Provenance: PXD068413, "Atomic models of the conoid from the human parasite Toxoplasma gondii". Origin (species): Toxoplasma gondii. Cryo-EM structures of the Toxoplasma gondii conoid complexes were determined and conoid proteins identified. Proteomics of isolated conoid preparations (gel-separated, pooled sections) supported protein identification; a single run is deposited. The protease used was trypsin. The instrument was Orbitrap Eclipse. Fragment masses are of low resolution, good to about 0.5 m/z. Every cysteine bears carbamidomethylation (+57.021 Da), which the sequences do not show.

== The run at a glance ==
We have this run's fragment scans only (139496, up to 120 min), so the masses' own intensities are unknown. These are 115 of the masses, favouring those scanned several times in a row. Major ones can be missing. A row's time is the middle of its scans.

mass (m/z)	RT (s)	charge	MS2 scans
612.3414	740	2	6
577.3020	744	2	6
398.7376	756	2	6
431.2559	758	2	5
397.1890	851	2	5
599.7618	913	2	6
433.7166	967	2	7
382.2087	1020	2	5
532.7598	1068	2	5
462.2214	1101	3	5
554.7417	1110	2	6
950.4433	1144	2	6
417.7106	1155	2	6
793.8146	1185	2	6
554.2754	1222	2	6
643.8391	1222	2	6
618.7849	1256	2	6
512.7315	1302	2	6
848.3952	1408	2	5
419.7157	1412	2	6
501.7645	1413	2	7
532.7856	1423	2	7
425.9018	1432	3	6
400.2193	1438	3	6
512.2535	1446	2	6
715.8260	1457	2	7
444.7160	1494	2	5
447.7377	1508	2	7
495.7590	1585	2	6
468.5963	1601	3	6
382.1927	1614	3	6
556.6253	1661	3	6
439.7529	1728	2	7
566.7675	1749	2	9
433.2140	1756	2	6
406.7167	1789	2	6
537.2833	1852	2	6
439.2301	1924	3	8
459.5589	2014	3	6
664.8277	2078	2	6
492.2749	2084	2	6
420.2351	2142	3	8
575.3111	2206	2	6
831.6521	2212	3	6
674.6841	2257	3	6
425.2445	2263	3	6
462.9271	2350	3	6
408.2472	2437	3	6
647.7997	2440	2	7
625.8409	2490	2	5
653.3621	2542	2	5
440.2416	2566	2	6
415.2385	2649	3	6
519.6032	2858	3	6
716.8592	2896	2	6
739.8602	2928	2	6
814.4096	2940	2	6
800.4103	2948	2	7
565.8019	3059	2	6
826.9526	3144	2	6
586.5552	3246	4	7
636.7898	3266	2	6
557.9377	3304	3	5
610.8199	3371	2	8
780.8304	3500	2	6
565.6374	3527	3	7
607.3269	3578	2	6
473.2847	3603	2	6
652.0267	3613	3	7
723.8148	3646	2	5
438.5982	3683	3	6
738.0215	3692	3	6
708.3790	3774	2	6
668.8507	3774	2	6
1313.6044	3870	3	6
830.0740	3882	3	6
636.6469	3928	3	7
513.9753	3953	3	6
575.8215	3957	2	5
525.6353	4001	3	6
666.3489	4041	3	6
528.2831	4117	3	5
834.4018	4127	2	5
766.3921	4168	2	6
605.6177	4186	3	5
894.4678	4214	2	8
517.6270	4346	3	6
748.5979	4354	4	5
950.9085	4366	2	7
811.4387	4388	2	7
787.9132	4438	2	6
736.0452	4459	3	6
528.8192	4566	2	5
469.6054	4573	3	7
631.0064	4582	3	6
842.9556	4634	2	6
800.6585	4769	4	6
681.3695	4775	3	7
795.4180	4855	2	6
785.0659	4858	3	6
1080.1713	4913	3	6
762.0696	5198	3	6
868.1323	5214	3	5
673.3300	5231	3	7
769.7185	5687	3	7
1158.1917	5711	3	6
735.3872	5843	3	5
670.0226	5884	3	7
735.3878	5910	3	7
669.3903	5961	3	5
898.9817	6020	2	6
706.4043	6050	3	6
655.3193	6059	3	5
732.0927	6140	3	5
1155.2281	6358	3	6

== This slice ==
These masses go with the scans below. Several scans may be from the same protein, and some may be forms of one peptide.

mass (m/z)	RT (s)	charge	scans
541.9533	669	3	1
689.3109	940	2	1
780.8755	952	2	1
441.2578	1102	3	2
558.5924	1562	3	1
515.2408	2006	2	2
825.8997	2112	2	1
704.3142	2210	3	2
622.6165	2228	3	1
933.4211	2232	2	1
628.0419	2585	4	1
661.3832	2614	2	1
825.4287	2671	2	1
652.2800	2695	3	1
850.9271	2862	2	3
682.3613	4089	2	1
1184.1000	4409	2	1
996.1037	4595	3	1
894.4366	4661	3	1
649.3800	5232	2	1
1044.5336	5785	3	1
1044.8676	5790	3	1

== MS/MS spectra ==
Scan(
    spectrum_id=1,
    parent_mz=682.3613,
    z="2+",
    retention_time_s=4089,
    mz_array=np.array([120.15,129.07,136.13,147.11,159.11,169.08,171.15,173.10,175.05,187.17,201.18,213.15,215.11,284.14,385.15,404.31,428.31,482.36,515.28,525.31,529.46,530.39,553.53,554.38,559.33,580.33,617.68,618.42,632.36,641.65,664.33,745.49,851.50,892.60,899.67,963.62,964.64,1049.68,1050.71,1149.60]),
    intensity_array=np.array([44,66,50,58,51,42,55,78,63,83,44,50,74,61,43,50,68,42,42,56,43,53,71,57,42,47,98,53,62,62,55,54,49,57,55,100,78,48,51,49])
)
Proposed peptide: LTSVAM(+15.99)LVEAADK [confident, 99%]
Source protein: Nuclear factor NF7 (TGME49_248810, S8ES02)
Ion assignments:
129.07 → y1-H2O
147.11 → y1
187.17 → a2
215.11 → b2
284.14 → b3-H2O
404.31 → y4
482.36 → y9++
632.36 → y6
745.49 → y7
892.60 → y8
963.62 → y9
964.64 → y9 iso1
1149.60 → y11

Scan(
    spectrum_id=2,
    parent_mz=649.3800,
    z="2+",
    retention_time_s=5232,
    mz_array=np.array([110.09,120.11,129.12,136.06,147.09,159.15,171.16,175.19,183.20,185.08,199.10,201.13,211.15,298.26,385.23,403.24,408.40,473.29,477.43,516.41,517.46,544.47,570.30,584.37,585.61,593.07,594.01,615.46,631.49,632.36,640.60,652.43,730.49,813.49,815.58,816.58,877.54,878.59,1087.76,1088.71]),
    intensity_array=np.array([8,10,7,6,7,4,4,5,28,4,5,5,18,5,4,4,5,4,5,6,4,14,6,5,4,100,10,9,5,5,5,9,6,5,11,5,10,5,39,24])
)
Proposed peptide: LPPLFDVLQQK [confident, 99%]
Source protein: Mediator of RNA polymerase II transcription subunit 6 (MED6, A0A125YUX9)
Ion assignments:
120.11 → immonium F
129.12 → y1-H2O
147.09 → y1
183.20 → a2
211.15 → b2
385.23 → y3-H2O
403.24 → y3
516.41 → y4
544.47 → y9++
593.07 → y10++
615.46 → y5
640.60 → prec-H2O++
730.49 → y6
877.54 → y7
1087.76 → y9
1088.71 → y9 iso1

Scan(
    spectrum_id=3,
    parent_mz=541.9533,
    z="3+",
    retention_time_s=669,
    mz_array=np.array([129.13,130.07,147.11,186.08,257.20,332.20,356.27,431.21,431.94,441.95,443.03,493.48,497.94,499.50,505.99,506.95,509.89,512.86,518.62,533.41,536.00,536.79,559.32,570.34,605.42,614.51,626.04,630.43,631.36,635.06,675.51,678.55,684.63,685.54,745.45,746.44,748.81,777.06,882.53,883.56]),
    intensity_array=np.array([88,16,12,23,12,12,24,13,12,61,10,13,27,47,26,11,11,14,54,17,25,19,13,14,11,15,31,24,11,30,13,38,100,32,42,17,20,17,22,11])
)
Proposed peptide: AGKVEEKHDAVQGGAK [confident, 99%]
Source protein: Regulator of chromosome condensation RCC1 (TGME49_213900, A0A125YSM6)
Ion assignments:
147.11 → y1
257.20 → b3
332.20 → y4
356.27 → b4
441.95 → y9++
493.48 → b15+++ or y14-H2O+++
497.94 → b9++
499.50 → y14+++
505.99 → y10++
518.62 → y15+++
533.41 → b10++
536.00 → prec-H2O+++
559.32 → y6
570.34 → y11++
614.51 → b6
626.04 → y12-H2O++
630.43 → y7
631.36 → y7 iso1
635.06 → y12++
675.51 → b13++ or y13-H2O++
684.63 → y13++
745.45 → y8
746.44 → y8 iso1
748.81 → y14++
777.06 → y15++
882.53 → y9
883.56 → y9 iso1

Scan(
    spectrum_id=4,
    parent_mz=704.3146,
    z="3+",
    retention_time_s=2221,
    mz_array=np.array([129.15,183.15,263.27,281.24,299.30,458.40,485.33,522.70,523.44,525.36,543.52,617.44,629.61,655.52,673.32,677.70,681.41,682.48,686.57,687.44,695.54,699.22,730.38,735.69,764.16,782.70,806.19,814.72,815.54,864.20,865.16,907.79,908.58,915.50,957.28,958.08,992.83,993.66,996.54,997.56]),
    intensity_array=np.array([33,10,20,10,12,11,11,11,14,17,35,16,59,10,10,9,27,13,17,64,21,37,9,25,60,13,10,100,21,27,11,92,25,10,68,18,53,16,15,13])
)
Proposed peptide: RVWM(+15.99)DPNEASDISM(+15.99)ANSR [probable, 90%]
Source protein: Ribosomal protein RPL19 (RPL19, A0A125YMW1)
Ion assignments:
129.15 → a1
458.40 → b7++
522.70 → b8++
525.36 → y10-H2O++
681.41 → y6
682.48 → y6 iso1
695.54 → y13-H2O++
915.50 → b7
996.54 → y9

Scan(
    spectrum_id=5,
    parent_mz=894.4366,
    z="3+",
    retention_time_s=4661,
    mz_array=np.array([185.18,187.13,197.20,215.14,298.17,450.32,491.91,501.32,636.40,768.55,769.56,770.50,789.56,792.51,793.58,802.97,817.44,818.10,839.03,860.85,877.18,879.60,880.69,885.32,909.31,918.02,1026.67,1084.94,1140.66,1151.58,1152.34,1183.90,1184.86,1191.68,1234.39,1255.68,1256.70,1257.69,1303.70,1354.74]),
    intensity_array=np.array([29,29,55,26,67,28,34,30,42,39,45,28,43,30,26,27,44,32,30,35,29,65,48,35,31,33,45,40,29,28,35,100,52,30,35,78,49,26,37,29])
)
Proposed peptide: no peptide assigned

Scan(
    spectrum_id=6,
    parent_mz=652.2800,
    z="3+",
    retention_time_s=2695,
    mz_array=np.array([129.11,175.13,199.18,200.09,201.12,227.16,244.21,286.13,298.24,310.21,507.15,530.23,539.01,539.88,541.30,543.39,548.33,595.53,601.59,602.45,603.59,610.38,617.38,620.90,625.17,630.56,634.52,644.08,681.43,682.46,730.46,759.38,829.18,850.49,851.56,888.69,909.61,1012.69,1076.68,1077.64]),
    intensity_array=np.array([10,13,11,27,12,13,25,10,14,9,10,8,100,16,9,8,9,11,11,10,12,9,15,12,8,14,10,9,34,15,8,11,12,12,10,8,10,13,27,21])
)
Proposed peptide: VWM(+15.99)DPNEASDISM(+15.99)ANSR [probable, 90%]
Source protein: Ribosomal protein RPL19 (RPL19, A0A125YMW1)
Ion assignments:
175.13 → y1
244.21 → y2-H2O
286.13 → b2
530.23 → b4-H2O
548.33 → b4
681.43 → y6 or b12++
759.38 → b6
909.61 → y8

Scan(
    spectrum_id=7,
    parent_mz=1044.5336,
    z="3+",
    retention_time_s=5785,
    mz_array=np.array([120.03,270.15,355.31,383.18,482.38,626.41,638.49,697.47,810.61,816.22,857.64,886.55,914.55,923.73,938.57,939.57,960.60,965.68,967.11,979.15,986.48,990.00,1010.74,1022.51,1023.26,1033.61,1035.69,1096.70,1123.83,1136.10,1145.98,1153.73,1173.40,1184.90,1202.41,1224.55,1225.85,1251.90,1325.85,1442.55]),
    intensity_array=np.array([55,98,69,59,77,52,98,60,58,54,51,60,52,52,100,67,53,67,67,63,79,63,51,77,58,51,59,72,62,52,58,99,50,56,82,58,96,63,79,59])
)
Proposed peptide: FTPGDIVGVFEGPYAQQTAGSAGALASGVVHK [probable, 90%]
Source protein: DNA helicase (TGME49_269740, S8GIR3)
Ion assignments:
120.03 → immonium F
383.18 → y3
482.38 → y4
626.41 → y6
638.49 → y20+++
697.47 → y7
810.61 → y8
886.55 → b9
938.57 → y10
939.57 → y10 iso1
990.00 → b19++
1033.61 → b10
1096.70 → y12
1123.83 → y23++
1153.73 → y13
1173.40 → y24++
1325.85 → y15 or b28++
1442.55 → y30++

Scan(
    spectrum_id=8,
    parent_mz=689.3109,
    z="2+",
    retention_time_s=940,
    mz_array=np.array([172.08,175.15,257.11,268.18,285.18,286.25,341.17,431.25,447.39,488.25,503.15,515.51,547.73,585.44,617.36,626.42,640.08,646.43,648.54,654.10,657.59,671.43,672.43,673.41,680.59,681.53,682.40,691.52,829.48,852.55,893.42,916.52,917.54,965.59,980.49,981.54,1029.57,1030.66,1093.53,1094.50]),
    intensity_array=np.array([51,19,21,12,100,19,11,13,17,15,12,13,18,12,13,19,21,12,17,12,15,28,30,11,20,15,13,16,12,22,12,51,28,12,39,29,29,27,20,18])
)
Proposed peptide: NGLISM(+15.99)EEGHM(+15.99)K [confident, 99%]
Source protein: Nuclear factor NF7 (TGME49_248810, S8ES02)
Ion assignments:
172.08 → b2
257.11 → a3
268.18 → b3-NH3
285.18 → b3
431.25 → y3
447.39 → y7++
488.25 → y4
617.36 → y5
680.59 → prec-H2O++
893.42 → y7
980.49 → y8
981.54 → y8 iso1
1093.53 → y9

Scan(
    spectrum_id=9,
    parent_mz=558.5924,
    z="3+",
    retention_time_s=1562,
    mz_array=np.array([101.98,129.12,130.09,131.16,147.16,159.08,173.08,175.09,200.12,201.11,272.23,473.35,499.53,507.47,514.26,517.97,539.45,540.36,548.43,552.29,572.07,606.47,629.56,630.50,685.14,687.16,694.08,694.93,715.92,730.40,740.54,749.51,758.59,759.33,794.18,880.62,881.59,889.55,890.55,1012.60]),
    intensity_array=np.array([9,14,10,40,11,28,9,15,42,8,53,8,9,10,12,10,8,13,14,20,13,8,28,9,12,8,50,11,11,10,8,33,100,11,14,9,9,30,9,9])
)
Proposed peptide: SAEEDEDREVLEPR [confident, 99%]
Source protein: Regulator of chromosome condensation RCC1 (TGME49_213900, A0A125YSM6)
Ion assignments:
131.16 → a2
159.08 → b2
175.09 → y1
272.23 → y2
507.47 → y8++
514.26 → y4
572.07 → y9++ or b10-H2O++
629.56 → y10++
694.08 → y11++
749.51 → y12-H2O++
758.59 → y12++
794.18 → y13++

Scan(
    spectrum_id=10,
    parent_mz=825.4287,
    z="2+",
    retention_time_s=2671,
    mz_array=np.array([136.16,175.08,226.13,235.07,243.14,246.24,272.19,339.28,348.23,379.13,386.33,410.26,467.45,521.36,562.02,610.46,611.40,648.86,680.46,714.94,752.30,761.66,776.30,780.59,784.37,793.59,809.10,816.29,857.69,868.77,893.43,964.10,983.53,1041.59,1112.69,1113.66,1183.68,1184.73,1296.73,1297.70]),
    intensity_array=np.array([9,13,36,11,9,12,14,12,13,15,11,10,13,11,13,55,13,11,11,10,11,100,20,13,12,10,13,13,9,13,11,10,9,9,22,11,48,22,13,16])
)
Proposed peptide: GAPQLAEEEDPLKPR [confident, 99%]
Source protein: Regulator of chromosome condensation RCC1 (TGME49_213900, A0A125YSM6)
Ion assignments:
175.08 → y1
226.13 → b3
272.19 → y2
467.45 → b5
521.36 → b6-NH3
610.46 → y5
611.40 → y5 iso1
648.86 → y11++
761.66 → y13++
816.29 → prec-H2O++
983.53 → y8
1112.69 → y9
1113.66 → y9 iso1
1183.68 → y10
1184.73 → y10 iso1
1296.73 → y11

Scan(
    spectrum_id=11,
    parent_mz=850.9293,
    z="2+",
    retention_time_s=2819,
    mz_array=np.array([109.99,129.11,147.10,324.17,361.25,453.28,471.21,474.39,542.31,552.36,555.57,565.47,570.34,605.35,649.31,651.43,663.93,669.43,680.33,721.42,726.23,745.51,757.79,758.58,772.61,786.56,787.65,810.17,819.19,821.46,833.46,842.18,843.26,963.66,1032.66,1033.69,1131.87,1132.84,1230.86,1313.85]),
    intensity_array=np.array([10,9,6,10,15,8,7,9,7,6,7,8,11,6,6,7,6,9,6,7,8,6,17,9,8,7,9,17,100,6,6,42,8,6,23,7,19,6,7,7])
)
Proposed peptide: EGHM(+15.99)VVGDESAVITLK [confident, 99%]
Source protein: Nuclear factor NF7 (TGME49_248810, S8ES02)
Ion assignments:
109.99 → immonium H
129.11 → y1-H2O
147.10 → y1
324.17 → b3
361.25 → y3
453.28 → b4-H2O
471.21 → b4
474.39 → y4
542.31 → a5
552.36 → b5-H2O
555.57 → y5-H2O
570.34 → b5
651.43 → b6-H2O
669.43 → b6
721.42 → b14++
757.79 → y14++
786.56 → y15++
842.18 → prec-H2O++
1032.66 → y10
1033.69 → y10 iso1
1131.87 → y11
1132.84 → y11 iso1
1230.86 → y12

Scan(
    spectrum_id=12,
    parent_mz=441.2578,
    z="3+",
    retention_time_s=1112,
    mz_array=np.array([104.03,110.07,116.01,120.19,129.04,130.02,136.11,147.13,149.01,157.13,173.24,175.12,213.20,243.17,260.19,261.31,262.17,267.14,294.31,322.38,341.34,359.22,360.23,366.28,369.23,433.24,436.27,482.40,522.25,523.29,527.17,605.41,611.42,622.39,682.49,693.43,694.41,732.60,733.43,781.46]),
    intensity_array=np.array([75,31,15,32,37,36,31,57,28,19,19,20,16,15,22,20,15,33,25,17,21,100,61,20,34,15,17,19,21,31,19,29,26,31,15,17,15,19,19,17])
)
Proposed peptide: RVLIEAIHNEK [confident, 99%]
Source protein: Ribosomal protein RPL19 (RPL19, A0A125YMW1)
Ion assignments:
110.07 → immonium H
129.04 → a1 or y1-H2O
147.13 → y1
341.34 → a3
369.23 → b3
482.40 → b4
527.17 → y4
611.42 → b5
682.49 → b6

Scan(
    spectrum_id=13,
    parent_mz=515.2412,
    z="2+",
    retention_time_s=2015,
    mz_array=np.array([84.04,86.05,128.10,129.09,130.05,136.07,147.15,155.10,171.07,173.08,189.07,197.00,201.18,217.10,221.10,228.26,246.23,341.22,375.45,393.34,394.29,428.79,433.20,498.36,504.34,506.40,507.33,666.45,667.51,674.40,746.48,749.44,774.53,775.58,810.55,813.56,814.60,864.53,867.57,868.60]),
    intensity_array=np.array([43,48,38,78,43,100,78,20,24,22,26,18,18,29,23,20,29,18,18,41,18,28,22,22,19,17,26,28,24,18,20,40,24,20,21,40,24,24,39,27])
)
Proposed peptide: TDM(+15.99)CLFVK [confident, 99%]
Source protein: Nuclear factor NF7 (TGME49_248810, S8ES02)
Ion assignments:
86.05 → immonium L/I
129.09 → y1-H2O
147.15 → y1
189.07 → a2
217.10 → b2
228.26 → y2-H2O
246.23 → y2
393.34 → y3
506.40 → y4
666.45 → y5
813.56 → y6
814.60 → y6 iso1

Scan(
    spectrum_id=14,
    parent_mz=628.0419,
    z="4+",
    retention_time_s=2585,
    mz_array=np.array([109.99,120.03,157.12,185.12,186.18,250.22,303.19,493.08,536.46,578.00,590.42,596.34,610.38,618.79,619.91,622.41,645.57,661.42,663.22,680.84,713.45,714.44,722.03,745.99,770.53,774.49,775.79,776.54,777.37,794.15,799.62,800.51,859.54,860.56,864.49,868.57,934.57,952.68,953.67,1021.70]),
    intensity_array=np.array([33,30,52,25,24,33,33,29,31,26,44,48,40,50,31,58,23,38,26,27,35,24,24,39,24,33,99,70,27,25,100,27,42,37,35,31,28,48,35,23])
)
Proposed peptide: LAGQVHWVQCGSDHCLAATDAGR [confident, 99%]
Source protein: Regulator of chromosome condensation RCC1 (TGME49_213900, A0A125YSM6)
Ion assignments:
109.99 → immonium H
157.12 → a2 or y1-H2O
185.12 → b2
303.19 → y3
536.46 → y10++
590.42 → y6
618.79 → b11++
661.42 → y7
745.99 → y14++
774.49 → y8
775.79 → y21+++
799.62 → y22+++
859.54 → y16++
868.57 → b15++
934.57 → y9
952.68 → y17++

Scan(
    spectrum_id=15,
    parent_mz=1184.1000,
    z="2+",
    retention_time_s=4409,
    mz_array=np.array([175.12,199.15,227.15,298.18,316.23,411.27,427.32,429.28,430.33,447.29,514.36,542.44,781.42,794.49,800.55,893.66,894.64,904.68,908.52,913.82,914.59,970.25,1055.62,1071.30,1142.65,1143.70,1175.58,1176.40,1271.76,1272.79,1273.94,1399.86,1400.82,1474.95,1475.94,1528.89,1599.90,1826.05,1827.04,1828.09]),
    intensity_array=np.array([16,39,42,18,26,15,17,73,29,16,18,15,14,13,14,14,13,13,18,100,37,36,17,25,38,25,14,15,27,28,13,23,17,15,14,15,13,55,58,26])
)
Proposed peptide: IISDIPEAEKESFNFTVNSAR [confident, 99%]
Source protein: Nuclear factor NF7 (TGME49_248810, S8ES02)
Ion assignments:
175.12 → y1
199.15 → a2
227.15 → b2
316.23 → y3-NH3
411.27 → b4-H2O
429.28 → b4
447.29 → y4
514.36 → a5
542.44 → b5
794.49 → y7
800.55 → y14++
904.68 → y16-H2O++
908.52 → y8
913.82 → y16++
970.25 → y17++
1055.62 → y9
1071.30 → y19++
1142.65 → y10
1143.70 → y10 iso1
1271.76 → y11
1399.86 → y12
1400.82 → y12 iso1
1528.89 → y13
1599.90 → y14
1826.05 → y16
1827.04 → y16 iso1

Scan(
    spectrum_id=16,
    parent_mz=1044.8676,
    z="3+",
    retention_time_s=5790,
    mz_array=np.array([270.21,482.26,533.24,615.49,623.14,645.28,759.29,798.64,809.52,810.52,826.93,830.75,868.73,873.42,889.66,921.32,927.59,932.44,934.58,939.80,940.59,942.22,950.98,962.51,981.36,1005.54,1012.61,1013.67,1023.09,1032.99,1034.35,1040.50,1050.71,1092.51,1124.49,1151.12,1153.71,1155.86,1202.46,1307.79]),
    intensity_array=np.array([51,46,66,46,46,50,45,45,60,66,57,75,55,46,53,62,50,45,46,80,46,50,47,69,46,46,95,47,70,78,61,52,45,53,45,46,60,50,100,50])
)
Proposed peptide: FTPGDIVGVFEGPYAQQTAGSAGALASGVVHK as its M+1 isotope [unlikely, 30%]
Source protein: DNA helicase (TGME49_269740, S8GIR3), if the peptide is right
Ion assignments:
482.26 → y4
810.52 → y8
826.93 → y18++
1153.71 → y13
1307.79 → y27++

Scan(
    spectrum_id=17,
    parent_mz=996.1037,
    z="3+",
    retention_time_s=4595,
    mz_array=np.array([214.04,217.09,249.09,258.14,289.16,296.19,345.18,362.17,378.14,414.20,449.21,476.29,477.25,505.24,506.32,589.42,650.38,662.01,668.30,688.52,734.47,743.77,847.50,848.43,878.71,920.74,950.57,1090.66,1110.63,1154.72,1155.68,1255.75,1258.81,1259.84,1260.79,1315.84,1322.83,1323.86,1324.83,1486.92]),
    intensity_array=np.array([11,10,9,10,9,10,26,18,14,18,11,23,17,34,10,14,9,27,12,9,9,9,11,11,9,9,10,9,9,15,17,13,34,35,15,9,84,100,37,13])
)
Proposed peptide: no peptide assigned

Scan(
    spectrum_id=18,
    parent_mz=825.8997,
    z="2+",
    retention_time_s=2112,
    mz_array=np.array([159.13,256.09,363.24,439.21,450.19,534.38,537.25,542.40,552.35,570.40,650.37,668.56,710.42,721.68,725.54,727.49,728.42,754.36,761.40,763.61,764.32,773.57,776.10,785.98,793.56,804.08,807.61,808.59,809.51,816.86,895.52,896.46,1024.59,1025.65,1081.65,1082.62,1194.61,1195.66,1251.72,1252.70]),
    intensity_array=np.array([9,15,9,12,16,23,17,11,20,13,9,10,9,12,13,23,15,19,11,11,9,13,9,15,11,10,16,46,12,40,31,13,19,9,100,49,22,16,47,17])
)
Proposed peptide: GSGPTGLGESSALSSSTR [confident, 99%]
Source protein: DNA helicase (TGME49_269740, S8GIR3)
Ion assignments:
363.24 → y3
439.21 → b6-H2O
450.19 → y4
537.25 → y5
542.40 → a7
552.35 → b7-H2O
570.40 → b7
650.37 → y6
721.68 → y7
725.54 → y15++
808.59 → y8
809.51 → y8 iso1
816.86 → prec-H2O++
895.52 → y9
896.46 → y9 iso1
1024.59 → y10
1025.65 → y10 iso1
1081.65 → y11
1082.62 → y11 iso1
1194.61 → y12
1195.66 → y12 iso1
1251.72 → y13
1252.70 → y13 iso1

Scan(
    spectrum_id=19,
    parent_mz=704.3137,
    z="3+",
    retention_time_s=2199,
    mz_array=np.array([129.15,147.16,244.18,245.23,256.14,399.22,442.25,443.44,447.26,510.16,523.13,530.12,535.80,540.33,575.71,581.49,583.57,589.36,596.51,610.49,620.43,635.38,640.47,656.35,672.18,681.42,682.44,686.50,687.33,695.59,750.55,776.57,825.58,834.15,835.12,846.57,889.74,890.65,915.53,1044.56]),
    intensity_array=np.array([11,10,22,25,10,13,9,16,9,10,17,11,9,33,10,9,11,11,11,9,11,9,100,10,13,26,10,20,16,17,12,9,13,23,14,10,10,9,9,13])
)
The same precursor as scan 4 and at about the same time. Recurring here: that scan's b7, b8++ and y6.
Proposed peptide: RVWM(+15.99)DPNEASDISM(+15.99)ANSR [probable, 90%]
Source protein: Ribosomal protein RPL19 (RPL19, A0A125YMW1)
Ion assignments:
244.18 → y2-H2O
245.23 → y2-NH3
256.14 → b2
442.25 → b3
447.26 → y4
523.13 → b8++
589.36 → b4
681.42 → y6
682.44 → y6 iso1
750.55 → b13-H2O++
915.53 → b7
1044.56 → b8

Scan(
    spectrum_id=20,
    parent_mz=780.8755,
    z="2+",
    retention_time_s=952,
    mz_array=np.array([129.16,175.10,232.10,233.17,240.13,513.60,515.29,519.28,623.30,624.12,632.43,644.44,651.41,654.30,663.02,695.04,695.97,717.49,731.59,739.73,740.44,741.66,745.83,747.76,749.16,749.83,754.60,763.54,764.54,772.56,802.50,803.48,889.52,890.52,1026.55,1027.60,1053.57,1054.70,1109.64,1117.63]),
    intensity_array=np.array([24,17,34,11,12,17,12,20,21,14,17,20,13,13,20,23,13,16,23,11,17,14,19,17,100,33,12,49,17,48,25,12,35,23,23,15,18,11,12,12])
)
Proposed peptide: ATSGAM(+15.99)HSAVLTADGR [confident, 99%]
Source protein: Regulator of chromosome condensation RCC1 (TGME49_213900, A0A125YSM6)
Ion assignments:
175.10 → y1
232.10 → y2 or a3
519.28 → y5
623.30 → y12++
632.43 → y6
651.41 → y13++
654.30 → b7-H2O
695.04 → y14++
802.50 → y8
803.48 → y8 iso1
889.52 → y9
890.52 → y9 iso1
1026.55 → y10
1027.60 → y10 iso1

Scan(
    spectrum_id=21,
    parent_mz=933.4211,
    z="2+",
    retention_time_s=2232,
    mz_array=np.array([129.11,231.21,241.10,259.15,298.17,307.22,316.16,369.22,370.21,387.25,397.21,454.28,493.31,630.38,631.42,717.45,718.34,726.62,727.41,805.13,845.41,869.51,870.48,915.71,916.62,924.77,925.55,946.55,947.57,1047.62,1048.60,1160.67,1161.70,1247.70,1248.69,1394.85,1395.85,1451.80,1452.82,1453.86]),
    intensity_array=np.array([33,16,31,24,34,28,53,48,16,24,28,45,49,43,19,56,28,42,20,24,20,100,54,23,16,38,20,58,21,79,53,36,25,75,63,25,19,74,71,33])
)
Proposed peptide: EEGVGFSLTTQSHGECK [confident, 99%]
Source protein: Nuclear factor NF7 (TGME49_248810, S8ES02)
Ion assignments:
231.21 → a2
259.15 → b2
298.17 → b3-H2O
307.22 → y2
316.16 → b3
387.25 → a4
397.21 → b4-H2O
454.28 → b5-H2O
493.31 → y4
630.38 → y5
631.42 → y5 iso1
717.45 → y6
718.34 → y6 iso1
726.62 → y13++
845.41 → y7
924.77 → prec-H2O++
946.55 → y8
947.57 → y8 iso1
1047.62 → y9
1048.60 → y9 iso1
1160.67 → y10
1161.70 → y10 iso1
1247.70 → y11
1248.69 → y11 iso1
1394.85 → y12
1395.85 → y12 iso1
1451.80 → y13
1452.82 → y13 iso1

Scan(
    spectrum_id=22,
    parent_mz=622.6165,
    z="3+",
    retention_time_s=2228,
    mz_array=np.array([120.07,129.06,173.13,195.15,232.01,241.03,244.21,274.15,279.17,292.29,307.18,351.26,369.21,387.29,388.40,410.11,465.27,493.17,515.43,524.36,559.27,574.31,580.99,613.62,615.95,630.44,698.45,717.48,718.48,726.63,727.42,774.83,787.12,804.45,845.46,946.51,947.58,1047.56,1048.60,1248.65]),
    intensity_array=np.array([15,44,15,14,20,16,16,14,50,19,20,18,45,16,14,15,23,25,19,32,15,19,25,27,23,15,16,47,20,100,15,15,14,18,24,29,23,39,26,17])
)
The same neutral mass as scan 21, in a different charge state and at about the same time. The peaks in common include scan 21's y2, y4, y5, y6, y7, y8, y9 and y13++.
Proposed peptide: EEGVGFSLTTQSHGECK [confident, 99%]
Source protein: Nuclear factor NF7 (TGME49_248810, S8ES02)
Ion assignments:
120.07 → immonium F
129.06 → y1-H2O
307.18 → y2
387.29 → a4
410.11 → b8++
493.17 → y4
515.43 → y9-H2O++
524.36 → y9++
580.99 → y10++
630.44 → y5
717.48 → y6
718.48 → y6 iso1
726.63 → y13++
804.45 → y15++
845.46 → y7
946.51 → y8
1047.56 → y9
1048.60 → y9 iso1

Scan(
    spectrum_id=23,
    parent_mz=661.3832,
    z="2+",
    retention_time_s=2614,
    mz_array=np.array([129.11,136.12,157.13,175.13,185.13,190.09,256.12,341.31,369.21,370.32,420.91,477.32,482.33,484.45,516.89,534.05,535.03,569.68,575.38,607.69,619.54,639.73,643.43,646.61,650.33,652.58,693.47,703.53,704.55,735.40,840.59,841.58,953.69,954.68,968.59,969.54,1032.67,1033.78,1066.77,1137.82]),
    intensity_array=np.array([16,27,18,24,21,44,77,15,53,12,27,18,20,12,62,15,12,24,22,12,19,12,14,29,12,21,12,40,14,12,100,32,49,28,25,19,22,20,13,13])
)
Proposed peptide: RVLIEAIHNEK [probable, 90%]
Source protein: Ribosomal protein RPL19 (RPL19, A0A125YMW1)
Ion assignments:
129.11 → a1 or y1-H2O
256.12 → b2
341.31 → a3
369.21 → b3
370.32 → b3 iso1
420.91 → y7++
477.32 → y8++
482.33 → b4
534.05 → y9++
652.58 → prec-H2O++
840.59 → y7
841.58 → y7 iso1
953.69 → y8
954.68 → y8 iso1

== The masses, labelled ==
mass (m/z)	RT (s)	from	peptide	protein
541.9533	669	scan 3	AGKVEEKHDAVQGGAK	Regulator of chromosome condensation RCC1 (A0A125YSM6)
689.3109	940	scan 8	NGLISM(+15.99)EEGHM(+15.99)K	Nuclear factor NF7 (S8ES02)
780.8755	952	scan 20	ATSGAM(+15.99)HSAVLTADGR	Regulator of chromosome condensation RCC1 (A0A125YSM6)
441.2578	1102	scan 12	RVLIEAIHNEK	RPL19
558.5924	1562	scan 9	SAEEDEDREVLEPR	Regulator of chromosome condensation RCC1 (A0A125YSM6)
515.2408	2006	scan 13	TDM(+15.99)CLFVK	Nuclear factor NF7 (S8ES02)
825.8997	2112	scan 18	GSGPTGLGESSALSSSTR	DNA helicase (S8GIR3)
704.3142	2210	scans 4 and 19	RVWM(+15.99)DPNEASDISM(+15.99)ANSR	RPL19
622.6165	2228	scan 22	EEGVGFSLTTQSHGECK	Nuclear factor NF7 (S8ES02)
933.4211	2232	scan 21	EEGVGFSLTTQSHGECK	Nuclear factor NF7 (S8ES02)
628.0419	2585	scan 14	LAGQVHWVQCGSDHCLAATDAGR	Regulator of chromosome condensation RCC1 (A0A125YSM6)
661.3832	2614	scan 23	RVLIEAIHNEK	RPL19
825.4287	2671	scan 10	GAPQLAEEEDPLKPR	Regulator of chromosome condensation RCC1 (A0A125YSM6)
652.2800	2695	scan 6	VWM(+15.99)DPNEASDISM(+15.99)ANSR	RPL19
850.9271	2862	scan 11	EGHM(+15.99)VVGDESAVITLK	Nuclear factor NF7 (S8ES02)
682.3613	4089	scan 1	LTSVAM(+15.99)LVEAADK	Nuclear factor NF7 (S8ES02)
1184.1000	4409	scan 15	IISDIPEAEKESFNFTVNSAR	Nuclear factor NF7 (S8ES02)
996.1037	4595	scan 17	unknown	-
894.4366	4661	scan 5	unknown	-
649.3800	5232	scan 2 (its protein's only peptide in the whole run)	LPPLFDVLQQK	MED6 (rests on one peptide)
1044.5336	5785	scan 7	FTPGDIVGVFEGPYAQQTAGSAGALASGVVHK	DNA helicase (S8GIR3)
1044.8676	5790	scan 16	FTPGDIVGVFEGPYAQQTAGSAGALASGVVHK as its M+1 isotope (only a guess)	DNA helicase (S8GIR3), if the peptide is right

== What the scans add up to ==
- Scans 1, 8, 11, 13, 15, 21 and 22: 6 peptides of Nuclear factor NF7 (TGME49_248810, S8ES02). These scans cover residues 10-26, 83-95, 124-131, 374-389, 409-420 and 429-449 of its 497 residues.
- Scans 3, 9, 10, 14 and 20: 5 peptides of Regulator of chromosome condensation RCC1 (TGME49_213900, A0A125YSM6). These scans cover residues 49-63, 364-377, 390-405, 722-744 and 885-900 of its 1155 residues.
- Scans 4, 6, 12, 19 and 23: 3 peptides of Ribosomal protein RPL19 (RPL19, A0A125YMW1). These scans cover residues 20-37 and 135-145 of its 187 residues.
- Scans 7 and 18: 2 peptides of DNA helicase (TGME49_269740, S8GIR3). These scans cover residues 101-132 and 429-446 of its 1307 residues. Scan 16 may belong here too.